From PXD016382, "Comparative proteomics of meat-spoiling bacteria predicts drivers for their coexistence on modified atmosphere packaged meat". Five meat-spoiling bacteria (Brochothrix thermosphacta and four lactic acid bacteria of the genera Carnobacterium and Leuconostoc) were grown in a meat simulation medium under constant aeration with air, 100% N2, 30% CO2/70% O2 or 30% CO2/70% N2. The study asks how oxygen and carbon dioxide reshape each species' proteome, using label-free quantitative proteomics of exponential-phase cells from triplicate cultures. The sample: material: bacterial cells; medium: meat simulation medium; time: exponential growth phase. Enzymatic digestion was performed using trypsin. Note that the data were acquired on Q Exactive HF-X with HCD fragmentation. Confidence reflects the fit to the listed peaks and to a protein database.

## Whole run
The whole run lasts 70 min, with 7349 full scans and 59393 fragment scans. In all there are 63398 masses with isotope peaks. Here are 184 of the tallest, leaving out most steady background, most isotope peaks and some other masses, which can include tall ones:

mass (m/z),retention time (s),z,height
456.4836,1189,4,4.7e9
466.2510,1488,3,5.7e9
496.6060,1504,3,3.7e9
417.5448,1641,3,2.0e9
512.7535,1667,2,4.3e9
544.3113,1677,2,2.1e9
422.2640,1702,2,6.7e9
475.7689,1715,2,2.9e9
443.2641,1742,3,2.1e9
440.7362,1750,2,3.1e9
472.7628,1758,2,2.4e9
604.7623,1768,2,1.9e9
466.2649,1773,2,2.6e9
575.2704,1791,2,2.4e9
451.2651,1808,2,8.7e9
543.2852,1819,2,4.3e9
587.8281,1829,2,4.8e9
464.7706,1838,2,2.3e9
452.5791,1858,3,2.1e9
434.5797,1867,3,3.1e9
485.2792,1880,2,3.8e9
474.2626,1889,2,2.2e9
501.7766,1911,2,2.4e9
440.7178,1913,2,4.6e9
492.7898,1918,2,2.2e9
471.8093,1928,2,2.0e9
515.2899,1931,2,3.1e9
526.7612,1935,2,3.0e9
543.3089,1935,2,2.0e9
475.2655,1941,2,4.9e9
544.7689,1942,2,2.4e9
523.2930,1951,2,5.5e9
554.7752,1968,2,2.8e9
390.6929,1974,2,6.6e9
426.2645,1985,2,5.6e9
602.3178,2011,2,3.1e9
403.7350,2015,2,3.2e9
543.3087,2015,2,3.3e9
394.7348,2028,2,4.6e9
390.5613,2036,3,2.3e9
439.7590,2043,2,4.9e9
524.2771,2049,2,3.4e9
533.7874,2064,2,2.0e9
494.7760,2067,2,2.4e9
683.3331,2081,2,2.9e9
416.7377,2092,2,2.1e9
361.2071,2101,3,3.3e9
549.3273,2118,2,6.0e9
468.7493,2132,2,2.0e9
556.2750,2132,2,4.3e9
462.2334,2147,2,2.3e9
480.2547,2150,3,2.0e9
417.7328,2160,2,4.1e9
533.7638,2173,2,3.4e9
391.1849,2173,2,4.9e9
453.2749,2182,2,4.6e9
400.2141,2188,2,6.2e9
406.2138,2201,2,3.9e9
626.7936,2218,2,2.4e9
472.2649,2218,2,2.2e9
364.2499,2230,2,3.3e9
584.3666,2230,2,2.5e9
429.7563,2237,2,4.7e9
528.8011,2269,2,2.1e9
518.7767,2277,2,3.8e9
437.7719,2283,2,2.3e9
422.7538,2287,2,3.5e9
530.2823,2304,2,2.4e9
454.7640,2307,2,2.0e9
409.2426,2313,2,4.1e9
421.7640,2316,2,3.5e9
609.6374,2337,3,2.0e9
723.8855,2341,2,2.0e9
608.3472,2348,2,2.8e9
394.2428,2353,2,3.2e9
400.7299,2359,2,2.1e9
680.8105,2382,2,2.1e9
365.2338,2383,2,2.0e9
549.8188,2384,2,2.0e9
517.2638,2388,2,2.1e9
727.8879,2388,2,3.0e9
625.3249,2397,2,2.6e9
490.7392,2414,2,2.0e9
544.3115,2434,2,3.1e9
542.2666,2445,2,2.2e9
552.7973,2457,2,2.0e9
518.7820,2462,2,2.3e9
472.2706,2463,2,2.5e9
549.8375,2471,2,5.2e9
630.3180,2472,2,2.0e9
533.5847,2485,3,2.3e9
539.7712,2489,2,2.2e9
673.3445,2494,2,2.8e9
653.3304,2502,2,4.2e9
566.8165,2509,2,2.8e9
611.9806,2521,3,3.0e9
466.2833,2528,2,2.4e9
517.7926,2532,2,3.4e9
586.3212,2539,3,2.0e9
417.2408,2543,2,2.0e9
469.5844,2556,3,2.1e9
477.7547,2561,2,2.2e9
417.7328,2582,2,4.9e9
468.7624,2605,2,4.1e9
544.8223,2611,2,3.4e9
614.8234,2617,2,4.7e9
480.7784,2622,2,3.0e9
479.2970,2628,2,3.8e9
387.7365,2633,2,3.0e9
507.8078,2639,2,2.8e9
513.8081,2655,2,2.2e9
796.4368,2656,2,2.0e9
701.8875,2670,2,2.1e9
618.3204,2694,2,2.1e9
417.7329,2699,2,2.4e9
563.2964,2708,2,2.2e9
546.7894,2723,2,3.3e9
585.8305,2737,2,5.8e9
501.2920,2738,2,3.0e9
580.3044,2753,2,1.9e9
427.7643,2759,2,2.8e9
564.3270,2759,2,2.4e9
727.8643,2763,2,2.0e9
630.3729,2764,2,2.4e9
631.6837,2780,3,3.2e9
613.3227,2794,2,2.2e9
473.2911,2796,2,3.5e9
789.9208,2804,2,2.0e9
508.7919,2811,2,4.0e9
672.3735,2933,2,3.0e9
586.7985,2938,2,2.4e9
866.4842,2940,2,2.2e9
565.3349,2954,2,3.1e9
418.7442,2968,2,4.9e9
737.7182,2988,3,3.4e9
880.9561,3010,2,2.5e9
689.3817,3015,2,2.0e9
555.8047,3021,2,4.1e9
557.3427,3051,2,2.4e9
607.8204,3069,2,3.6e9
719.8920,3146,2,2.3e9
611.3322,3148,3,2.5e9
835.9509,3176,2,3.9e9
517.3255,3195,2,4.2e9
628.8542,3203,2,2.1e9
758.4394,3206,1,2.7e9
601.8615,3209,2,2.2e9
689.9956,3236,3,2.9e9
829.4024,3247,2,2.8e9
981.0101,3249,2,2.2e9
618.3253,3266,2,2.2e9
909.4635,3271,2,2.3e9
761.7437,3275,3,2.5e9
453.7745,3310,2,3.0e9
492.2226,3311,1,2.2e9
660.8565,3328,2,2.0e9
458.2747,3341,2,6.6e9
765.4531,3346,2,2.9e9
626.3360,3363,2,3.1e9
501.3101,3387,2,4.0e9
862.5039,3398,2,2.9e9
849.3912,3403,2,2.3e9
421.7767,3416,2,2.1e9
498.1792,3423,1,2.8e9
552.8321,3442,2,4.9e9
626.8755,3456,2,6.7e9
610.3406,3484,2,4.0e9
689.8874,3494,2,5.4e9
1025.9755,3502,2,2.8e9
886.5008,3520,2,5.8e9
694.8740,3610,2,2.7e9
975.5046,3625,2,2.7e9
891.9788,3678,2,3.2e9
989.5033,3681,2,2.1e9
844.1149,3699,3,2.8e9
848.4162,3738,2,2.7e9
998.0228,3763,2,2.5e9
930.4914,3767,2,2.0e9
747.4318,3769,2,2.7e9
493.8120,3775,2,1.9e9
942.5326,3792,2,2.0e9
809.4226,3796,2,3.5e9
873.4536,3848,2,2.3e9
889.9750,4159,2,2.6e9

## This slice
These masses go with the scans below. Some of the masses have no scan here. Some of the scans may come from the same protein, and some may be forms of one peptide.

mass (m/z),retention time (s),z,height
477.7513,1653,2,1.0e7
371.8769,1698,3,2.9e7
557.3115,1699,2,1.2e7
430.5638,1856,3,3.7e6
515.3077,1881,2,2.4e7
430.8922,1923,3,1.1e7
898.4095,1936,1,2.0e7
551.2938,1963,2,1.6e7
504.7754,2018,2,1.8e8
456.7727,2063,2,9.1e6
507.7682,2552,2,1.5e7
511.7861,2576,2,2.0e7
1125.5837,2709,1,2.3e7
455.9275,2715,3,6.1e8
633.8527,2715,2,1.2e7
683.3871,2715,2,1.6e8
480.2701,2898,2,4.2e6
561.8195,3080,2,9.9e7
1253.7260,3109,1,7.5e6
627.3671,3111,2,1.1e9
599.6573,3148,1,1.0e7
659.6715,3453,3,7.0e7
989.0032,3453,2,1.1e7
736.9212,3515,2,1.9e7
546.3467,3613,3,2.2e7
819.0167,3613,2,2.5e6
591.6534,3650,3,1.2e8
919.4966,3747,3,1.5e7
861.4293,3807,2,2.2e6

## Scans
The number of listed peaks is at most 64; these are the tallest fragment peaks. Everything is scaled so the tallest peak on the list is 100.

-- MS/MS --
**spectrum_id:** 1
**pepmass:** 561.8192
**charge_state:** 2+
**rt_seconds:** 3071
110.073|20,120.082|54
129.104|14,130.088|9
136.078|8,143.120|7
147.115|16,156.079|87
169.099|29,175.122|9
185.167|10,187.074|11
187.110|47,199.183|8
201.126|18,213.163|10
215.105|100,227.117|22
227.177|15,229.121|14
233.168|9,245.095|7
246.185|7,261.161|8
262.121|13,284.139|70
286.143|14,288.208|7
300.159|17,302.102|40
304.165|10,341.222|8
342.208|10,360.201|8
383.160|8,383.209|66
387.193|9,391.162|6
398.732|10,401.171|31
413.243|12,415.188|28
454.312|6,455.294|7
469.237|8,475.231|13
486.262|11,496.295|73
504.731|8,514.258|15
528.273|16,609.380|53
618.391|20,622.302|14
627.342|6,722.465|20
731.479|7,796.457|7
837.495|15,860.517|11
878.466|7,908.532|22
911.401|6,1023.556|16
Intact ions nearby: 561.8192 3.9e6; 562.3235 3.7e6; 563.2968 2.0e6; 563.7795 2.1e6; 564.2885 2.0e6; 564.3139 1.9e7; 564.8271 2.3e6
Rank 1: VDADLIIVGAH (99%)
Assigned peaks:
- 110.073: H immonium
- 156.079: y1+
- 185.167: IV-CO internal
- 187.074: DA internal
- 187.110: a2+
- 199.183: LI-CO internal
- 201.126: DL-CO internal
- 213.163: IV internal
- 215.105: b2+
- 227.117: y2+
- 227.177: LI internal
- 229.121: DL internal
- 284.139: y3+
- 286.143: b3+
- 300.159: ADL internal
- 302.102: DAD internal
- 341.222: IVGA internal
- 342.208: DLI internal
- 383.160: b4-H2O+
- 383.209: y4+
- 401.171: b4+
- 413.243: ADLI internal
- 415.188: DADL internal
- 455.294: DLII internal
- 486.262: a5+
- 496.295: y5+
- 514.258: b5+
- 609.380: y6+
- 627.342: b6+
- 722.465: y7+
- 837.495: y8+
- 908.532: y9+
- 1023.556: y10+

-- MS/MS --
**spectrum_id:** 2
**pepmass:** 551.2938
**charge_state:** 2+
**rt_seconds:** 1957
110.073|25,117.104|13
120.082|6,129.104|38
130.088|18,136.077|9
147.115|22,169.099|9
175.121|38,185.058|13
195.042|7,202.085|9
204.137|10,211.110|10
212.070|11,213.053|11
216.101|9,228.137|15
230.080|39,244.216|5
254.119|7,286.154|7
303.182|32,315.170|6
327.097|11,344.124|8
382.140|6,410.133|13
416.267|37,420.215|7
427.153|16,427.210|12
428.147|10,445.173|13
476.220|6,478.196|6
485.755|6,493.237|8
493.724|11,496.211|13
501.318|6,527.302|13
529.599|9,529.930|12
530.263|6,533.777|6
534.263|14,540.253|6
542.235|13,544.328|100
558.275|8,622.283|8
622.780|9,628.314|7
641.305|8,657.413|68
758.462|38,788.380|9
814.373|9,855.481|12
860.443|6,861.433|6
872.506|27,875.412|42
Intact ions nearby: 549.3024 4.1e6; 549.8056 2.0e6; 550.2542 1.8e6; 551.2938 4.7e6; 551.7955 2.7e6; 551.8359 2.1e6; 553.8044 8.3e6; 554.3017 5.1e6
Rank 1: DNNTIQIQR (99%)
Assigned peaks:
- 175.121: y1+
- 202.085: a2+
- 212.070: b2-H2O+
- 213.053: b2-NH3+
- 216.101: NT internal
- 230.080: b2+
- 286.154: y2-NH3+
- 303.182: y2+
- 327.097: b3-NH3+
- 344.124: b3+
- 416.267: y3+
- 428.147: b4-NH3+
- 445.173: b4+
- 527.302: y4-NH3+
- 540.253: b5-H2O+
- 544.328: y4+
- 657.413: y5+
- 758.462: y6+
- 855.481: y7-NH3+
- 872.506: y7+

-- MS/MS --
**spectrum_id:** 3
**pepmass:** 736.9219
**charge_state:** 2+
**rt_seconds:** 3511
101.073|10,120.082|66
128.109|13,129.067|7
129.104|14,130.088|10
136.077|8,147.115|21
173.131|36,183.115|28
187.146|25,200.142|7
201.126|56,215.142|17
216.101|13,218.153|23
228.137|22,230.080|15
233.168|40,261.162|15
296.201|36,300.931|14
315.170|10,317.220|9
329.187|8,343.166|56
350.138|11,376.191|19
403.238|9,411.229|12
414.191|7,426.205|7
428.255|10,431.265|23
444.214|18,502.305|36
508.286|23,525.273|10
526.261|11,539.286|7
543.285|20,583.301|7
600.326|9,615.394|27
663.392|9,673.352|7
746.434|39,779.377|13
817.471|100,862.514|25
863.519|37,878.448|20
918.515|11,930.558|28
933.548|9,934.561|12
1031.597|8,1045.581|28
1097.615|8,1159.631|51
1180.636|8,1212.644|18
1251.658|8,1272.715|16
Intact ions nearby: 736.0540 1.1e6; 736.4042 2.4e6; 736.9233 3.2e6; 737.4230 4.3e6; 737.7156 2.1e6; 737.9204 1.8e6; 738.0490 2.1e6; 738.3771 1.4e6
Rank 1: VTINDIAMIANVAK (99%)
Assigned peaks:
- 129.104: y1-H2O+
- 130.088: y1-NH3+
- 147.115: y1+
- 173.131: a2+
- 183.115: b2-H2O+
- 187.146: TI-CO internal
- 200.142: y2-H2O+
- 201.126: b2+
- 215.142: TI internal
- 218.153: y2+
- 228.137: IN internal
- 230.080: ND internal
- 296.201: b3-H2O+
- 317.220: y3+
- 329.187: TIN internal
- 343.166: IND internal
- 411.229: b4-NH3+
- 428.255: b4+
- 431.265: y4+
- 444.214: TIND internal
- 502.305: y5+
- 525.273: b5-H2O+
- 526.261: b5-NH3+
- 543.285: b5+
- 615.394: y6+
- 746.434: y7+
- 817.471: y8+
- 930.558: y9+
- 1045.581: y10+
- 1159.631: y11+
- 1272.715: y12+

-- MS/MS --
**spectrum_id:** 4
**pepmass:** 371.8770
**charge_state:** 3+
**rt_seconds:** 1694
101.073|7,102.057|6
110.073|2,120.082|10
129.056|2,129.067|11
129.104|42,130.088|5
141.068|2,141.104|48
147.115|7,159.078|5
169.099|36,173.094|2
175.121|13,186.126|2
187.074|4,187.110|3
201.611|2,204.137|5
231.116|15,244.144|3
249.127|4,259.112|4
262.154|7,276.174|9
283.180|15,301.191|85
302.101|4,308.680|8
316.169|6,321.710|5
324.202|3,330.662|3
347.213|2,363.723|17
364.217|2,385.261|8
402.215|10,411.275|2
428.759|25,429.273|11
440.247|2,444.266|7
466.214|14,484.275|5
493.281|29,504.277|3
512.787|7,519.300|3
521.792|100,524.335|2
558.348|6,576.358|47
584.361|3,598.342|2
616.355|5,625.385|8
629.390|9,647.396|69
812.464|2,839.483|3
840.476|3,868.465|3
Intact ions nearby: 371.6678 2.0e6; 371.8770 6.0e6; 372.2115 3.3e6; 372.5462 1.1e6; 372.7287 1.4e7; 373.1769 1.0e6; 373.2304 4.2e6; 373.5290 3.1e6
Rank 1: AGEDVTRPIR (99%)
Assigned peaks:
- 101.073: a2+
- 102.057: E immonium
- 129.067: b2+
- 175.121: y1+
- 302.101: GED internal
- 321.710: y5++
- 385.261: y3+
- 428.759: y7++
- 484.275: y8-H2O++
- 493.281: y8++
- 512.787: y9-H2O++
- 521.792: y9++
- 524.335: y4-NH3+
- 625.385: y5-NH3+
- 839.483: y7-NH3+

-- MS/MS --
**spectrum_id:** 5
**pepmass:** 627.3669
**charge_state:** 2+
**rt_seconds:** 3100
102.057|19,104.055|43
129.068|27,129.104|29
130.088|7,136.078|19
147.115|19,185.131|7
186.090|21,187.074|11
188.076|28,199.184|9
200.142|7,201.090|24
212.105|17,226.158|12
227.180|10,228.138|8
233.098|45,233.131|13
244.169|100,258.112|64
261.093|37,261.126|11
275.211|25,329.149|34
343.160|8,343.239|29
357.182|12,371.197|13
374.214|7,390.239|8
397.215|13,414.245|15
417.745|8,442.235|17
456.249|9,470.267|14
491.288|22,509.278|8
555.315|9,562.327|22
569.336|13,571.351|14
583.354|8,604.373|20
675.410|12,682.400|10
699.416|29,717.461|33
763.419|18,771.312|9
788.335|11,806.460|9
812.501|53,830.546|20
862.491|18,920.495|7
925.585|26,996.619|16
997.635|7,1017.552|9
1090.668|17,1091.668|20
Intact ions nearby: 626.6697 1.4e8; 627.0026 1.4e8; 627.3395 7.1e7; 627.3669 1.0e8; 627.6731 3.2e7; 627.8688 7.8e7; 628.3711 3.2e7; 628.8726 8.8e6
Rank 1: AGEALLQEVVPK (99%)
Assigned peaks:
- 102.057: E immonium
- 129.068: b2+
- 129.104: y1-H2O+
- 130.088: y1-NH3+
- 147.115: y1+
- 226.158: y2-H2O+
- 244.169: y2+
- 258.112: b3+
- 329.149: b4+
- 343.239: y3+
- 357.182: QEV internal
- 371.197: LQE internal
- 442.235: b5+
- 456.249: QEVV internal
- 470.267: LQEV internal
- 555.315: b6+
- 571.351: y5+
- 699.416: y6+
- 812.501: y7+
- 925.585: y8+
- 996.619: y9+
Probably mixed in: MEANLDNPYILITDKK [z=3] - b2+ 261.093, y2+ 275.211, y3+ 390.239, y4+ 491.288, y5+ 604.373, y6+ 717.461, b7+ 788.335, y7+ 830.546, y9+ 1090.668

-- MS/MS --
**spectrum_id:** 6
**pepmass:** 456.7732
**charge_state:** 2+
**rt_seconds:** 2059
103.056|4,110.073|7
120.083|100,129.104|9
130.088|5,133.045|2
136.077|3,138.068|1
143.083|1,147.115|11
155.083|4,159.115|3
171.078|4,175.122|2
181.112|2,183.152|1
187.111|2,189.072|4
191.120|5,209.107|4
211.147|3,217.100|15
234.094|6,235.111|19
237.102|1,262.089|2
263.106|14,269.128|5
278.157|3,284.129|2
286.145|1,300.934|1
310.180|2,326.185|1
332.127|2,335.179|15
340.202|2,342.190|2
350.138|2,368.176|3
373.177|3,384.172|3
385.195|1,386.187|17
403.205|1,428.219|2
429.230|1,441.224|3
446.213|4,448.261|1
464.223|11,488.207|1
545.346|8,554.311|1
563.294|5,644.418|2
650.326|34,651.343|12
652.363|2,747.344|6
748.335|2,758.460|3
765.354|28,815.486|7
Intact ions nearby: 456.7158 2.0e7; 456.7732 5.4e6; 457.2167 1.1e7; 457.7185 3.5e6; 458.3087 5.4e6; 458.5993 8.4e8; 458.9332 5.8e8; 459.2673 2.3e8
Rank 1: PGNVGTLVR (80%)
Assigned peaks:
- 155.083: b2+
- 175.122: y1+
- 269.128: b3+
- 448.261: precursor-NH3++
- 545.346: y5+
- 644.418: y6+
- 758.460: y7+
- 815.486: y8+

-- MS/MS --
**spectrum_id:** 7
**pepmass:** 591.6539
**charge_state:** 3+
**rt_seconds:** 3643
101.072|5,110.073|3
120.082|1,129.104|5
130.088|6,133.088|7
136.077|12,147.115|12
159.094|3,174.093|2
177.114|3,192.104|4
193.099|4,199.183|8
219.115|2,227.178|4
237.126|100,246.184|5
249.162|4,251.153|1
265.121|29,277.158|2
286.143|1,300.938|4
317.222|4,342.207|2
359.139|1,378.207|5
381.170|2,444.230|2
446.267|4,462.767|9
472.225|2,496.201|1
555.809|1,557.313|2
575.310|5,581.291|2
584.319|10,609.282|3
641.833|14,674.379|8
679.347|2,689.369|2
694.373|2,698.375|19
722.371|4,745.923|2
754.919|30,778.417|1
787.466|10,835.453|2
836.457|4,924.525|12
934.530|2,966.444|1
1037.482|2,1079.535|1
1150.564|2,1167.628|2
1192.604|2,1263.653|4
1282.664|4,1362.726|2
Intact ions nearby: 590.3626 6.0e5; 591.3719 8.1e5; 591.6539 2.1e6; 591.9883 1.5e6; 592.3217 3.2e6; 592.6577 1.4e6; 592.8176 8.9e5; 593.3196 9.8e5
Rank 1: TYLLDGWHLVEEAVK (99%)
Assigned peaks:
- 110.073: H immonium
- 129.104: y1-H2O+
- 130.088: y1-NH3+
- 136.077: Y immonium
- 147.115: y1+
- 159.094: W immonium
- 199.183: LL-CO internal
- 227.178: LL internal
- 237.126: a2+
- 246.184: y2+
- 249.162: YL-CO internal
- 251.153: HL internal
- 265.121: b2+
- 277.158: YL internal
- 286.143: LDG internal
- 317.222: y3+
- 342.207: LLD internal
- 359.139: DGW internal
- 378.207: b3+
- 381.170: GWH internal
- 446.267: y4+
- 462.767: y8++
- 472.225: LDGW internal
- 496.201: DGWH internal
- 555.809: y9++
- 575.310: y5+
- 584.319: y10++
- 641.833: y11++
- 674.379: y6+
- 689.369: y12-H2O++
- 698.375: y12++
- 754.919: y13++
- 787.466: y7+
- 836.457: y14++
- 924.525: y8+
- 1167.628: y10+
- 1282.664: y11+

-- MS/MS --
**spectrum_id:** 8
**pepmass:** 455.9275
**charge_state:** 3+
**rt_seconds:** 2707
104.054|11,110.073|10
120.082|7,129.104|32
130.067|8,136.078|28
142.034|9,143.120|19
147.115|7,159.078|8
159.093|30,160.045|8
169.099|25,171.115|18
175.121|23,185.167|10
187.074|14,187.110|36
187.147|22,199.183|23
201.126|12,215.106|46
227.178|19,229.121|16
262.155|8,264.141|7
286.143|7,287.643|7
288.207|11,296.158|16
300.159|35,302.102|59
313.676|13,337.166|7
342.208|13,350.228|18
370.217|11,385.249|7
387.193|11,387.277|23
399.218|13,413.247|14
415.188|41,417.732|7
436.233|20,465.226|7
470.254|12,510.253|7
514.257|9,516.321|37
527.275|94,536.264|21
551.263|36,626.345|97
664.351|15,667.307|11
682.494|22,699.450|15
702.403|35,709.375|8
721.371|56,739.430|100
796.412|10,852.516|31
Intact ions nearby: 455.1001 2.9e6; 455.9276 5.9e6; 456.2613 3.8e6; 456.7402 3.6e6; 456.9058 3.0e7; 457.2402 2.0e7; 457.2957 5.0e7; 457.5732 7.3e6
Compared with scan 1, this peptide measures about 243.14 Da heavier. Shared peaks include that scan's b2+, b3+ and b5+. Moved by the same mass: scan 1's y1+ to 399.218 (y3+ here), y2+ to 470.254 (y4+ here), y3+ to 527.275 (y5+ here), y4+ to 626.345 (y6+ here), y5+ to 739.430 (y7+ here).
Rank 1: VDADLIIVGAHSR (99%)
Assigned peaks:
- 110.073: H immonium
- 175.121: y1+
- 187.110: a2+
- 215.106: b2+
- 262.155: y2+
- 264.141: y5++
- 286.143: b3+
- 300.159: ADL internal
- 302.102: DAD internal
- 313.676: y6++
- 342.208: DLI internal
- 370.217: y7++
- 399.218: y3+
- 413.247: ADLI internal
- 415.188: DADL internal
- 470.254: y4+
- 510.253: y5-NH3+
- 514.257: b5+
- 527.275: y5+
- 626.345: y6+
- 739.430: y7+
- 852.516: y8+
Probably mixed in: AQHQAMWEVLR [z=3] - y2+ 288.207, b3+ 337.166, y3+ 387.277, b4+ 465.226, y4+ 516.321, b5+ 536.264, b6+ 667.307, y5+ 702.403

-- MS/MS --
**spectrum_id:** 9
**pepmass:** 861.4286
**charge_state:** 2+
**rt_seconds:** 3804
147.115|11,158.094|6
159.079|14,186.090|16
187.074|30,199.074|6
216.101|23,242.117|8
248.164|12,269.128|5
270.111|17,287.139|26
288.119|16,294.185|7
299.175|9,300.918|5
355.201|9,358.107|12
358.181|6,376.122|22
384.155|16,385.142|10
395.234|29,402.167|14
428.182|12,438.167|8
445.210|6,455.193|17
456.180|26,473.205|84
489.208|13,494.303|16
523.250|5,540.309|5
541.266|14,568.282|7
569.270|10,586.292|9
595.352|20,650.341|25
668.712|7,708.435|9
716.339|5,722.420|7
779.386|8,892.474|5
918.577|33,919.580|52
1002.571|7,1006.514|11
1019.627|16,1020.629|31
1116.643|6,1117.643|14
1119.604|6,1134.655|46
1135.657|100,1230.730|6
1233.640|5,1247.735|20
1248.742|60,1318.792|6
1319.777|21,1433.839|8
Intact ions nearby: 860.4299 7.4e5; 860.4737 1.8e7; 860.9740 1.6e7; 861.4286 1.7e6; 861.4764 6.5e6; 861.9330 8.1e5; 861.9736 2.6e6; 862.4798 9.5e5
Rank 1: (fo)-MSELNLNIEPMQFK (30%) / MS(fo)ELNLNIEPMQFK (10%)
Localization is not certain.
Assigned peaks (first sequence):
- 147.115: y1+
- 294.185: y2+
- 358.107: b3-H2O+
- 376.122: b3+
- 489.208: b4+
- 650.341: y5+
- 716.339: b6+
- 779.386: y6+
- 892.474: y7+
- 1006.514: y8+
- 1119.604: y9+
- 1233.640: y10+

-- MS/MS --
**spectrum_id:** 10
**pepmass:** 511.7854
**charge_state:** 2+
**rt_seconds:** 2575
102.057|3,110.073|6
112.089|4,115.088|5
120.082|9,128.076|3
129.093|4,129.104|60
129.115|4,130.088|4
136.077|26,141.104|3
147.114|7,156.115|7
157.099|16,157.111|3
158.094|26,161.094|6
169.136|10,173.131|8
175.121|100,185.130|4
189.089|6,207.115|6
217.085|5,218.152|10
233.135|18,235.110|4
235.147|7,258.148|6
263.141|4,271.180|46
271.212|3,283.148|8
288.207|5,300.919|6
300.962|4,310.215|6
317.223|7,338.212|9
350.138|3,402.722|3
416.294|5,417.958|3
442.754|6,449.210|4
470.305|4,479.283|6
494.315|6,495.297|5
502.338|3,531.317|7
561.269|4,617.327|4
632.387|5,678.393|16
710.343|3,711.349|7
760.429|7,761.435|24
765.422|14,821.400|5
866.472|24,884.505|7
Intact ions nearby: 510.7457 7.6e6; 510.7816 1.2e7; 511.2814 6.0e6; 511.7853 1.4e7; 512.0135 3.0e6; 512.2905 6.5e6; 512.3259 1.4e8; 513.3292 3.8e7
Rank 1: GVTSFDVVAK (99%)
Assigned peaks:
- 120.082: F immonium
- 129.104: a2+
- 130.088: y1-NH3+
- 147.114: y1+
- 157.099: b2+
- 218.152: y2+
- 258.148: b3+
- 317.223: y3+
- 350.138: SFD internal
- 416.294: y4+
- 449.210: SFDV internal
- 531.317: y5+
- 678.393: y6+
- 765.422: y7+
- 866.472: y8+

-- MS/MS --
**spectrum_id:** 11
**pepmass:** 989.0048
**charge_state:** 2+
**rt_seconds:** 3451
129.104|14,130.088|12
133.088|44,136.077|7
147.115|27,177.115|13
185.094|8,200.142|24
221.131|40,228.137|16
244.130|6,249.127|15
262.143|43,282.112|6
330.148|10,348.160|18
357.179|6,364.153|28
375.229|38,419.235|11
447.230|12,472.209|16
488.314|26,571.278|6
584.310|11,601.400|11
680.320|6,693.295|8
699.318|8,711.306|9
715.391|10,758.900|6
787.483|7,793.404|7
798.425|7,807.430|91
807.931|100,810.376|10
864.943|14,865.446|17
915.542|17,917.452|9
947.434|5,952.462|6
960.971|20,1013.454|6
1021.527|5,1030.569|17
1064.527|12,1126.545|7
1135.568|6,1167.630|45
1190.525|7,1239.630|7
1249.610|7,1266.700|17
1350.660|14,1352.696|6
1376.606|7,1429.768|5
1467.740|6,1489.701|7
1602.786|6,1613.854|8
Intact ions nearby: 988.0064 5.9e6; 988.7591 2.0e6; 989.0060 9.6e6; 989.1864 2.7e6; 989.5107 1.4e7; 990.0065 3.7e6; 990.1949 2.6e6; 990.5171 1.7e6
Rank 1: TFDPSYVHDGAWLLLDK (99%)
Assigned peaks:
- 129.104: y1-H2O+
- 130.088: y1-NH3+
- 136.077: Y immonium
- 147.115: y1+
- 185.094: PS internal
- 221.131: a2+
- 244.130: y2-H2O+
- 249.127: b2+
- 262.143: y2+
- 330.148: PSY-H2O internal
- 348.160: PSY internal
- 364.153: b3+
- 375.229: y3+
- 447.230: PSYV internal
- 488.314: y4+
- 601.400: y5+
- 693.295: b6-H2O+
- 699.318: PSYVHD internal
- 711.306: b6+
- 715.391: y12++
- 758.900: y13++
- 787.483: y6+
- 798.425: y14-H2O++
- 807.430: y14++
- 807.931: y14++ isotope
- 810.376: b7+
- 864.943: y15++
- 865.446: y15++ isotope
- 915.542: y8+
- 947.434: b8+
- 1030.569: y9+
- 1167.630: y10+
- 1190.525: b11+
- 1266.700: y11+
- 1376.606: b12+
- 1429.768: y12+
- 1489.701: b13+
- 1602.786: b14+
- 1613.854: y14+

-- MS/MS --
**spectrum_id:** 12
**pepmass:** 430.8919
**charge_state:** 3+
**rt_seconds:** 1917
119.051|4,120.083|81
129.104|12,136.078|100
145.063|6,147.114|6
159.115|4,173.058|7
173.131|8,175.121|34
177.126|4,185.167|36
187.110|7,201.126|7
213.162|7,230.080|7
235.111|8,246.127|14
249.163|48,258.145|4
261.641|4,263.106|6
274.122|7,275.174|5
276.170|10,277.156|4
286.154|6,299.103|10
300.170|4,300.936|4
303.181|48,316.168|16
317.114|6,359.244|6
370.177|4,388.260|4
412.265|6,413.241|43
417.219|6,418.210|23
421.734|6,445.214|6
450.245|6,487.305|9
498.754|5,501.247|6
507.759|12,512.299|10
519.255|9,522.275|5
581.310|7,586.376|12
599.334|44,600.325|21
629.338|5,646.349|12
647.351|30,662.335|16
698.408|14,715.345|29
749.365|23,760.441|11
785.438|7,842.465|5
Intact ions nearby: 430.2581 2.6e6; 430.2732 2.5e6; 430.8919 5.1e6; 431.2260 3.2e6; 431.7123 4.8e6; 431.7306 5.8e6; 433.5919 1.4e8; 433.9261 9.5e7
Rank 1: YLN(deam)GGSVSVHTR (99%)
Assigned peaks:
- 136.078: Y immonium
- 175.121: y1+
- 230.080: N(deam)GG internal
- 249.163: a2+
- 276.170: y2+
- 277.156: b2+
- 300.170: y5++
- 317.114: N(deam)GGS internal
- 421.734: y8++
- 450.245: y9++
- 498.754: y10-H2O++
- 507.759: y10++
- 512.299: y4+
- 599.334: y5+
- 698.408: y6+
- 785.438: y7+
- 842.465: y8+

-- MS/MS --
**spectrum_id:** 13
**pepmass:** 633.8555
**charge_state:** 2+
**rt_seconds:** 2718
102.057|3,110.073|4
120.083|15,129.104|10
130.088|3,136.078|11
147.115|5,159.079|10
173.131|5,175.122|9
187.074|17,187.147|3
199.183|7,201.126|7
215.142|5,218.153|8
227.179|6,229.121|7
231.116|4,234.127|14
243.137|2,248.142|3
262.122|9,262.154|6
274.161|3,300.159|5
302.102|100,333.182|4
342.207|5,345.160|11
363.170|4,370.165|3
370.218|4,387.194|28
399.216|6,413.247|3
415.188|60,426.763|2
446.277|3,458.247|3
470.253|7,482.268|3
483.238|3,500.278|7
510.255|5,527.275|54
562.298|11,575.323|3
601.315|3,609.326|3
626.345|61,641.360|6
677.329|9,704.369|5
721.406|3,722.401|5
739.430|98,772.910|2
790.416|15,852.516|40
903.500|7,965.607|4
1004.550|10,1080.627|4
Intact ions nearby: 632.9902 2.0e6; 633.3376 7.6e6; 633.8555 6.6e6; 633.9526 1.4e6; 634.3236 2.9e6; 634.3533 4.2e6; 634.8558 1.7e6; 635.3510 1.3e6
Relative to scan 8, this peptide measures about 99.06 Da lighter. The two peak together, so the shorter may have broken off the longer in the ion source. Shared peaks include that scan's y2+, y3+, y4+, y5+, y6+, y7+, y7++ and y8+. Shifted by that mass: that scan's b3+ to 187.074 (b2+ here), b5+ to 415.188 (b4+ here).
Rank 1: DADLIIVGAHSR (99%)
Assigned peaks:
- 110.073: H immonium
- 159.079: a2+
- 175.122: y1+
- 187.074: b2+
- 199.183: LI-CO internal
- 201.126: DL-CO internal
- 227.179: LI internal
- 229.121: DL internal
- 262.154: y2+
- 300.159: ADL internal
- 302.102: b3+
- 342.207: DLI internal
- 370.218: y7++
- 387.194: a4+
- 399.216: y3+
- 413.247: ADLI internal
- 415.188: b4+
- 426.763: y8++
- 470.253: y4+
- 527.275: y5+
- 626.345: y6+
- 641.360: b6+
- 722.401: y7-NH3+
- 739.430: y7+
- 852.516: y8+
- 965.607: y9+
- 1080.627: y10+

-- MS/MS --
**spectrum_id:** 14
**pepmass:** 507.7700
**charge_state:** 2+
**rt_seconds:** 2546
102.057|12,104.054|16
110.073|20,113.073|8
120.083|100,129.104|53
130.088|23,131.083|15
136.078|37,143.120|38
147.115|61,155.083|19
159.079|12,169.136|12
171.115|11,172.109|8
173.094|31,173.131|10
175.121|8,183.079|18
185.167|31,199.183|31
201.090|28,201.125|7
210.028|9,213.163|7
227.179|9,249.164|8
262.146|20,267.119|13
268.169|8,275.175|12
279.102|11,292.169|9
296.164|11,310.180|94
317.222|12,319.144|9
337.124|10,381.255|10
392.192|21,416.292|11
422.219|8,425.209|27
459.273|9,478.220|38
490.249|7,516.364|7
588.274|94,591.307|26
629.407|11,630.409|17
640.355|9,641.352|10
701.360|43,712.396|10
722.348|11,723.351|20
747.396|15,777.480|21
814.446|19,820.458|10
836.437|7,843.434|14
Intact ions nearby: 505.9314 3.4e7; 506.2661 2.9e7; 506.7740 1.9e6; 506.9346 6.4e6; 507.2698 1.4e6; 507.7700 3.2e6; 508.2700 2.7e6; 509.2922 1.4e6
Rank 1: EALIYDYK (99%)
Assigned peaks:
- 102.057: a1+
- 129.104: y1-H2O+
- 130.088: y1-NH3+
- 136.078: Y immonium
- 147.115: y1+
- 173.094: a2+
- 183.079: b2-H2O+
- 201.090: b2+
- 292.169: y2-H2O+
- 296.164: b3-H2O+
- 310.180: y2+
- 425.209: y3+
- 588.274: y4+
- 701.360: y5+
- 814.446: y6+

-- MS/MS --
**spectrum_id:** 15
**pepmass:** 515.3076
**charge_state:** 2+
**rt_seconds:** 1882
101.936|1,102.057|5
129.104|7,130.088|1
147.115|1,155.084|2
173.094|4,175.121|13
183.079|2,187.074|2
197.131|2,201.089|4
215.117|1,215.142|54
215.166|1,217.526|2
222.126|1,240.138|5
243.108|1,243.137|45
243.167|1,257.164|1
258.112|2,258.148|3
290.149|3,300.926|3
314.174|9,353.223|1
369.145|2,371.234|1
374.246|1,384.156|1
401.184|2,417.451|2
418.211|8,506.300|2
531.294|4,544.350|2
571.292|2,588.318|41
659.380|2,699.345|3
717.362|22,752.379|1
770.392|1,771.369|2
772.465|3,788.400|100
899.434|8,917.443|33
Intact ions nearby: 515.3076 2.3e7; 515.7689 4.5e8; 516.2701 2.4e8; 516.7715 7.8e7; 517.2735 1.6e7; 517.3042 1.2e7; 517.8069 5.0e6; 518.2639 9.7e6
Rank 1: EKLDGIVQK (90%)
Assigned peaks:
- 102.057: a1+
- 129.104: y1-H2O+
- 130.088: y1-NH3+
- 147.115: y1+
- 240.138: b2-H2O+
- 257.164: y2-H2O+
- 258.148: b2+
- 353.223: b3-H2O+
- 371.234: b3+
- 374.246: y3+
- 506.300: precursor-H2O++
- 544.350: y5+
- 659.380: y6+
- 772.465: y7+
Probably mixed in: IEAEGLQDR [z=2] - y1+ 175.121, b2+ 243.137, y2+ 290.149, b3+ 314.174, y3+ 418.211, y4+ 531.294, y5+ 588.318, y6+ 717.362, y7+ 788.400, y8+ 917.443

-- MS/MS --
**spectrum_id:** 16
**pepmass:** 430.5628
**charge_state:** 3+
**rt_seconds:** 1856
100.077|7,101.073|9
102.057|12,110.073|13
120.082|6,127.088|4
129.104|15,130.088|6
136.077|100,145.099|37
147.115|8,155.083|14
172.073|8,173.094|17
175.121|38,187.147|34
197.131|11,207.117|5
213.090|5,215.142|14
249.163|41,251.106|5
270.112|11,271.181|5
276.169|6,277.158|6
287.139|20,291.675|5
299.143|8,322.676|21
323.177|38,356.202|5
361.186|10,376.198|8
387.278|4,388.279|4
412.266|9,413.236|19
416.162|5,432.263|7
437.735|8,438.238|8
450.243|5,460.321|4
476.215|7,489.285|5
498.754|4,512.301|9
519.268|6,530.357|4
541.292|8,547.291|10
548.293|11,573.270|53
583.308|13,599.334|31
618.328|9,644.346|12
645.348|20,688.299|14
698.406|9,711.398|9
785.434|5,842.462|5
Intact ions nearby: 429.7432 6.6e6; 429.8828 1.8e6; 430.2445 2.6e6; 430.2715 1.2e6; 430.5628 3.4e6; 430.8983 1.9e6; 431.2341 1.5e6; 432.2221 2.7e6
Against scan 12, the neutral mass is about 0.99 Da lighter. Recurring here: scan 12's y1+, y2+, y4+, y5+, y6+, y7+, y8+ and y9++.
Rank 1: YLNGGSVSVHTR (99%)
Assigned peaks:
- 110.073: H immonium
- 136.077: Y immonium
- 175.121: y1+
- 207.117: y3++
- 249.163: a2+
- 276.169: y2+
- 277.158: b2+
- 413.236: y3+
- 450.243: y9++
- 498.754: b10-H2O++
- 512.301: y4+
- 599.334: y5+
- 698.406: y6+
- 785.434: y7+
- 842.462: y8+

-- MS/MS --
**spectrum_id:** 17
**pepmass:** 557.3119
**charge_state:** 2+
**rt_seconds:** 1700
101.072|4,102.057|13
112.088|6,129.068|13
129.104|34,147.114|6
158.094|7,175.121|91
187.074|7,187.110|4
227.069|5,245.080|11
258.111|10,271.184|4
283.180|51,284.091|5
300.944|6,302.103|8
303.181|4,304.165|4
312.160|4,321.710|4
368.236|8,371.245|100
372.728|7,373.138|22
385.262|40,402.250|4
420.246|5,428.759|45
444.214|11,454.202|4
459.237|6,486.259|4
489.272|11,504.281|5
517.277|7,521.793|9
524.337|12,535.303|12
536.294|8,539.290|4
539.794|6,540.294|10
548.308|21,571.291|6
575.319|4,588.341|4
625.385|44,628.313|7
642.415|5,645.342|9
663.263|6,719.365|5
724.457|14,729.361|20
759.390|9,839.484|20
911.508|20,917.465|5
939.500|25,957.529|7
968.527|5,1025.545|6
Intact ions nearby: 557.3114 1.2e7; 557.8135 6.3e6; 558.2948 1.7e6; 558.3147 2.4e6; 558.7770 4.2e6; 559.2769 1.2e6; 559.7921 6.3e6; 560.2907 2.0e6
Same neutral mass as scan 4, in a different charge state and at about the same time. The peaks in common include scan 4's b2+, y1+, y3+, y5++, y7++ and y9++.
Rank 1: AGEDVTRPIR (99%)
Assigned peaks:
- 101.072: a2+
- 102.057: E immonium
- 112.088: R-NH3 immonium
- 129.068: b2+
- 158.094: y1-NH3+
- 175.121: y1+
- 187.074: GE internal
- 227.069: ED-H2O internal
- 245.080: ED internal
- 258.111: b3+
- 271.184: y2-NH3+
- 284.091: GED-H2O internal
- 302.103: GED internal
- 321.710: y5++
- 368.236: y3-NH3+
- 371.245: y6++
- 373.138: b4+
- 385.262: y3+
- 420.246: y7-NH3++
- 428.759: y7++
- 454.202: b5-H2O+
- 521.793: y9++
- 524.337: y4-NH3+
- 548.308: precursor-H2O++
- 625.385: y5-NH3+
- 642.415: y5+
- 724.457: y6-NH3+
- 729.361: b7+
- 839.484: y7-NH3+
- 911.508: a9+
- 939.500: b9+
- 968.527: y8-NH3+
- 1025.545: y9-NH3+

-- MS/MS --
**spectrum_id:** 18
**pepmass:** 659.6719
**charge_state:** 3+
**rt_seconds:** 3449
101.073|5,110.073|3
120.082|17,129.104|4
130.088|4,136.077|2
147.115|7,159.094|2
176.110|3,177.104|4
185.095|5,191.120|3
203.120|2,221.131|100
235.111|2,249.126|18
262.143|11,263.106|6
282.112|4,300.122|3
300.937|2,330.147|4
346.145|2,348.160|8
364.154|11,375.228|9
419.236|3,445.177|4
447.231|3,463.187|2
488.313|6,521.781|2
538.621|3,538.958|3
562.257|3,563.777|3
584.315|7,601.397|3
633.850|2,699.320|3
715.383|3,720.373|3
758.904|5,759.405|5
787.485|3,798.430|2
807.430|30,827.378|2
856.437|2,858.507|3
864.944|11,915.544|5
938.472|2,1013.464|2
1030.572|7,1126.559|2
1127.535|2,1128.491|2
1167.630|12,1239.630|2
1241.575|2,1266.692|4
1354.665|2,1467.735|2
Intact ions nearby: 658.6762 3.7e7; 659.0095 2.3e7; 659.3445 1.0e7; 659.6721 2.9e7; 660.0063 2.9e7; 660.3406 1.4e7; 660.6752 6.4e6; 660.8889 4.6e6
The same neutral mass as scan 11, in a different charge state and at about the same time. Recurring here: that scan's y8+, y9+, y10+, y11+, y12++, y13++, y14++ and y15++.
Rank 1: TFDPSYVHDGAWLLLDK (99%)
Assigned peaks:
- 110.073: H immonium
- 120.082: F immonium
- 129.104: y1-H2O+
- 130.088: y1-NH3+
- 136.077: Y immonium
- 147.115: y1+
- 159.094: W immonium
- 185.095: PS internal
- 221.131: a2+
- 235.111: FD-CO internal
- 249.126: b2+
- 262.143: y2+
- 263.106: FD internal
- 282.112: DPS-H2O internal
- 300.122: DPS internal
- 330.147: PSY-H2O internal
- 346.145: b3-H2O+
- 348.160: PSY internal
- 364.154: b3+
- 375.228: y3+
- 447.231: PSYV internal
- 463.187: DPSY internal
- 488.313: y4+
- 538.621: y14+++
- 538.958: y14+++ isotope
- 584.315: y10++
- 601.397: y5+
- 633.850: y11++
- 699.320: PSYVHD internal
- 715.383: y12++
- 758.904: y13++
- 759.405: y13++ isotope
- 787.485: y6+
- 798.430: y14-H2O++
- 807.430: y14++
- 856.437: y15-NH3++
- 858.507: y7+
- 864.944: y15++
- 915.544: y8+
- 938.472: y16++
- 1030.572: y9+
- 1167.630: y10+
- 1266.692: y11+

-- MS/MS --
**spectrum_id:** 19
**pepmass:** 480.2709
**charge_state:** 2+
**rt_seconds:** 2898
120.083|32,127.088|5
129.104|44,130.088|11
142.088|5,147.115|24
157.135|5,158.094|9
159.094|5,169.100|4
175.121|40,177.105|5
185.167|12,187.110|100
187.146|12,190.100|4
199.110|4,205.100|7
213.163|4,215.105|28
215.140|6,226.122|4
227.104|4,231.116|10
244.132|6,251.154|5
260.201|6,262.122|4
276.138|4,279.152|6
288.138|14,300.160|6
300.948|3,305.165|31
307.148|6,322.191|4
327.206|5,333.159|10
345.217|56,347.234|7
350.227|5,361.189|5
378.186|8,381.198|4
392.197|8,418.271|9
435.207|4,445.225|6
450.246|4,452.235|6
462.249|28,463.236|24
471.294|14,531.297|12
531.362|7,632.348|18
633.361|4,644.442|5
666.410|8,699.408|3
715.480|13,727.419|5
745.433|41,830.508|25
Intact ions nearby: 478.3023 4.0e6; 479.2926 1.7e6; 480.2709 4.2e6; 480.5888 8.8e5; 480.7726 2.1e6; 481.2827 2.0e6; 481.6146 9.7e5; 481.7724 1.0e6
Rank 1: DVLTWPTK (99%)
Assigned peaks:
- 129.104: y1-H2O+
- 130.088: y1-NH3+
- 147.115: y1+
- 159.094: W immonium
- 187.110: a2+
- 215.105: b2+
- 327.206: y3-H2O+
- 345.217: y3+
- 531.297: y4+
- 632.348: y5+
- 727.419: y6-H2O+
- 745.433: y6+
Probably mixed in: M(ox)AFDKDAIIASLK [z=3] - y2+ 260.201, y3+ 347.234, y4+ 418.271, y6+ 644.442, y7+ 715.480, y8+ 830.508

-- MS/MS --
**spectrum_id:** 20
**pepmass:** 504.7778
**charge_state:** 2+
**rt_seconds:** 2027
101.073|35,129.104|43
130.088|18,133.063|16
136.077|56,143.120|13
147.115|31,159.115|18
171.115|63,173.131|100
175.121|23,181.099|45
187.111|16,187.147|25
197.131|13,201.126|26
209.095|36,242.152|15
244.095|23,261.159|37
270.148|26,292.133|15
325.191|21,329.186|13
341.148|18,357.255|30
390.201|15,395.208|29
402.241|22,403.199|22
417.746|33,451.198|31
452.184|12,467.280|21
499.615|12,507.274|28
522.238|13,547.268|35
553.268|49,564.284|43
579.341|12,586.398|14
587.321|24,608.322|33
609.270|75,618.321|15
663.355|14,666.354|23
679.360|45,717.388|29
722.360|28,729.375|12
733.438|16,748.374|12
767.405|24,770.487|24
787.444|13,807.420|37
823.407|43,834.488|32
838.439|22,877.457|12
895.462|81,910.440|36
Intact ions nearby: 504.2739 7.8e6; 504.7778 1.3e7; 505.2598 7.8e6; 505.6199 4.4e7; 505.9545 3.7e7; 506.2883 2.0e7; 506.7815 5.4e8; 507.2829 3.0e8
Rank 1: IGATIYENK (99%)
Assigned peaks:
- 129.104: y1-H2O+
- 130.088: y1-NH3+
- 136.077: Y immonium
- 143.120: a2+
- 147.115: y1+
- 171.115: b2+
- 242.152: b3+
- 261.159: y2+
- 325.191: b4-H2O+
- 390.201: y3+
- 553.268: y4+
- 666.354: y5+
- 767.405: y6+
- 838.439: y7+
- 877.457: y8-H2O+
- 895.462: y8+
Probably mixed in: SIQATGGFAR [z=2] - y1+ 175.121, b2+ 201.126, b3+ 329.186, y5+ 507.274, y6+ 608.322, y7+ 679.360, y8+ 807.420

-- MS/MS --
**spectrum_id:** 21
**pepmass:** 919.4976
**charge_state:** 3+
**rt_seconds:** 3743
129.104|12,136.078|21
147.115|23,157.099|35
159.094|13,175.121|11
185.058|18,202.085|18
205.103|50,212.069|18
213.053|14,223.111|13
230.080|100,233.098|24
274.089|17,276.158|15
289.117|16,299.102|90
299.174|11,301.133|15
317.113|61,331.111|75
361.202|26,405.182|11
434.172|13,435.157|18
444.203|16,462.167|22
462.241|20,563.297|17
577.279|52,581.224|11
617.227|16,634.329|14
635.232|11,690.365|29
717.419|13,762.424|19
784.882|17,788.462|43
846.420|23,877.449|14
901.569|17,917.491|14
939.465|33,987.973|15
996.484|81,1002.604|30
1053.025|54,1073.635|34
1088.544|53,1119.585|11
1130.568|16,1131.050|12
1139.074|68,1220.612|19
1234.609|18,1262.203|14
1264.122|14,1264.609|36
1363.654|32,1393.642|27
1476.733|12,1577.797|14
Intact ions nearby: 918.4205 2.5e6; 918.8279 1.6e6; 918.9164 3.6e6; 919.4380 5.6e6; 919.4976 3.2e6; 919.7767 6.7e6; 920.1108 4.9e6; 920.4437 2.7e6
Rank 1: TMGSGITIAHAANLDDIATIAQSELLK isolated at M+2 (90%)
Assigned peaks:
- 129.104: y1-H2O+
- 147.115: y1+
- 205.103: a2+
- 233.098: b2+
- 434.172: b5+
- 717.419: y6+
- 784.882: b16++
- 788.462: y7+
- 1002.604: y9+
- 1073.635: y10+

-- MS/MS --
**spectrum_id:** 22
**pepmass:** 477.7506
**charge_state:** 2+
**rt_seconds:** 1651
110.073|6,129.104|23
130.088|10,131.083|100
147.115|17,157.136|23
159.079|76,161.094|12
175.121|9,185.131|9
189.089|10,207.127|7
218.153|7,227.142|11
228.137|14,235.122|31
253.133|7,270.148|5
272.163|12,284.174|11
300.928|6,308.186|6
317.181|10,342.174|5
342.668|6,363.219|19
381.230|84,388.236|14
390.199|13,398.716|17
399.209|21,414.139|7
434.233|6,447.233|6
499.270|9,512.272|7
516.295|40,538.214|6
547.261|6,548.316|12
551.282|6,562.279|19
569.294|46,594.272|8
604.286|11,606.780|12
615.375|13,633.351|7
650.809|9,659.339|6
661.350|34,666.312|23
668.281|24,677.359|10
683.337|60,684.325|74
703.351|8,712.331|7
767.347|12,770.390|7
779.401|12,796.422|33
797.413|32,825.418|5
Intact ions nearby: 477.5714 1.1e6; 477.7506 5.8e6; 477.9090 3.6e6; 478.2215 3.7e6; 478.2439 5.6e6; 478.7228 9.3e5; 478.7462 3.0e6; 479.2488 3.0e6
Rank 1: SALNGMPHK (99%)
Assigned peaks:
- 110.073: H immonium
- 129.104: y1-H2O+
- 130.088: y1-NH3+
- 131.083: a2+
- 147.115: y1+
- 157.136: AL-CO internal
- 159.079: b2+
- 185.131: AL internal
- 207.127: PH-CO internal
- 228.137: LN internal
- 235.122: PH internal
- 272.163: b3+
- 284.174: y2+
- 342.174: y6++
- 363.219: y3-H2O+
- 381.230: y3+
- 390.199: y7-NH3++
- 398.716: y7++
- 434.233: y8++
- 512.272: y4+
- 569.294: y5+
- 666.312: y6-NH3+
- 683.337: y6+
- 779.401: y7-NH3+
- 796.422: y7+

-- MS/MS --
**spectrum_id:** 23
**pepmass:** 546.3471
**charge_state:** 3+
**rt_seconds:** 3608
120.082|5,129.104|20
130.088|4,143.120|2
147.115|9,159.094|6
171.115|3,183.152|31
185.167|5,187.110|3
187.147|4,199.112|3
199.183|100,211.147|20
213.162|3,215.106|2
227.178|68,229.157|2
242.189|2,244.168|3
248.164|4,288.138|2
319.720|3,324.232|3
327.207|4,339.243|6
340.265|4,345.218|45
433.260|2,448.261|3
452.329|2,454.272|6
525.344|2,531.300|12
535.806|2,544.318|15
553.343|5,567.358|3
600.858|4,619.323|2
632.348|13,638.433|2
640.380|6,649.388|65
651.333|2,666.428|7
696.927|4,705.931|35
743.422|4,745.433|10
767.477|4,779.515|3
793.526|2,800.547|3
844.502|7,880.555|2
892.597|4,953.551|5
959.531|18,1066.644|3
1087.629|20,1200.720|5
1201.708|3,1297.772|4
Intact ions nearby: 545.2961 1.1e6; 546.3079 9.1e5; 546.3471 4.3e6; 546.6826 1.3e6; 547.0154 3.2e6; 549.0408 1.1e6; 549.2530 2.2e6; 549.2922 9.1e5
Compared with scan 19, this peptide measures about 677.49 Da heavier. Shared peaks include scan 19's y1+, y3+, y4+, y5+ and y6+. Moved by the same mass: that scan's b2+ to 892.597 (b8+ here).
Rank 1: LIIPIKDVLTWPTK (99%)
Assigned peaks:
- 129.104: y1-H2O+
- 130.088: y1-NH3+
- 147.115: y1+
- 159.094: W immonium
- 171.115: PT-CO internal
- 183.152: IP-CO internal
- 185.167: VL-CO internal
- 187.110: DV-CO internal
- 199.112: PT internal
- 199.183: a2+
- 211.147: IP internal
- 213.162: VL internal
- 215.106: DV internal
- 227.178: b2+
- 242.189: IK internal
- 248.164: y2+
- 288.138: TW internal
- 324.232: IIP internal
- 327.207: y3-H2O+
- 339.243: PIK internal
- 340.265: b3+
- 345.218: y3+
- 433.260: y11+++
- 452.329: IPIK internal
- 454.272: PIKD internal
- 531.300: y4+
- 535.806: y9-NH3++
- 544.318: y9++
- 553.343: PIKDV internal
- 600.858: y10++
- 632.348: y5+
- 640.380: y11-H2O++
- 649.388: y11++
- 666.428: PIKDVL internal
- 696.927: y12-H2O++
- 705.931: y12++
- 745.433: y6+
- 793.526: b7+
- 844.502: y7+
- 892.597: b8+
- 959.531: y8+
- 1087.629: y9+
- 1200.720: y10+
- 1297.772: y11+

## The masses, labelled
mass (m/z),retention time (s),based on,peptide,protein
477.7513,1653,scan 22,SALNGMPHK,LacI family DNA-binding transcriptional regulator (A0A9Q3XTS6)
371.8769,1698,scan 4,AGEDVTRPIR,truB
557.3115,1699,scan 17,AGEDVTRPIR,truB
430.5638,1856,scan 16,YLNGGSVSVHTR,LacI family DNA-binding transcriptional regulator (A0A9Q3XTS6)
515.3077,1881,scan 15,EKLDGIVQK,LacI family DNA-binding transcriptional regulator (A0A9Q3XTS6)
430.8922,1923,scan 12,YLN(deam)GGSVSVHTR,LacI family DNA-binding transcriptional regulator (A0A9Q3XTS6)
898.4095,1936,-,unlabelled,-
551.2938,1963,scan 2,DNNTIQIQR,LacI family DNA-binding transcriptional regulator (A0A9Q3XTS6)
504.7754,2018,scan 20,IGATIYENK,truB
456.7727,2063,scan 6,PGNVGTLVR (uncertain),"FIG011178: rRNA methylase (A0A9Q3SW16), if the peptide is right"
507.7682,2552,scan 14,EALIYDYK,truB
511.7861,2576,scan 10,GVTSFDVVAK,truB
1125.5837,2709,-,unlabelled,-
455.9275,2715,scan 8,VDADLIIVGAHSR,Universal stress protein (A0A9Q3XTN2)
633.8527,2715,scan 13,DADLIIVGAHSR,Universal stress protein (A0A9Q3XTN2)
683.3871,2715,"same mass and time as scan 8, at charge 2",VDADLIIVGAHSR,Universal stress protein (A0A9Q3XTN2)
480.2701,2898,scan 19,DVLTWPTK,truB
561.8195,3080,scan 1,VDADLIIVGAH,Universal stress protein (A0A9Q3XTN2)
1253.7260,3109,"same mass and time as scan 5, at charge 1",AGEALLQEVVPK,Universal stress protein (A0A9Q3XTN2)
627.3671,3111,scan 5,AGEALLQEVVPK,Universal stress protein (A0A9Q3XTN2)
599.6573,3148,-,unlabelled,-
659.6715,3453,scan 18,TFDPSYVHDGAWLLLDK,FIG011178: rRNA methylase (A0A9Q3SW16)
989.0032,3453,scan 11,TFDPSYVHDGAWLLLDK,FIG011178: rRNA methylase (A0A9Q3SW16)
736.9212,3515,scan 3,VTINDIAMIANVAK,LacI family DNA-binding transcriptional regulator (A0A9Q3XTS6)
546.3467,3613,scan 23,LIIPIKDVLTWPTK,truB
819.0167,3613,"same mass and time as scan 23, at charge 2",LIIPIKDVLTWPTK,truB
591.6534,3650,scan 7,TYLLDGWHLVEEAVK,FIG011178: rRNA methylase (A0A9Q3SW16)
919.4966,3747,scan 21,TMGSGITIAHAANLDDIATIAQSELLK isolated at M+2,truB
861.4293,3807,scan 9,(fo)-MSELNLNIEPMQFK (only a guess),"Universal stress protein (A0A9Q3XTN2), if the peptide is right"

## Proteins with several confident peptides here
- Scans 1, 5, 8 and 13: 4 peptides of Universal stress protein (C122C_0770, A0A9Q3XTN2). These scans cover residues 102-126 of its 155 residues. Scan 9 may belong here too.
- Scans 2, 3, 12, 15, 16 and 22: 5 peptides of LacI family DNA-binding transcriptional regulator (C122C_0335, A0A9Q3XTS6). These scans cover residues 5-18, 24-44, 200-208 and 298-306 of its 320 residues.
- Scans 4, 10, 14, 17, 19, 20, 21 and 23: 7 peptides of tRNA pseudouridine synthase B (truB, A0A9Q3XSH1). These scans cover residues 18-27, 140-157, 159-167 and 206-246 of its 302 residues.
- Scans 7, 11 and 18: 2 peptides of FIG011178: rRNA methylase (C122C_1000, A0A9Q3SW16). These scans cover residues 29-43 and 101-117 of its 257 residues. Scan 6 may belong here too.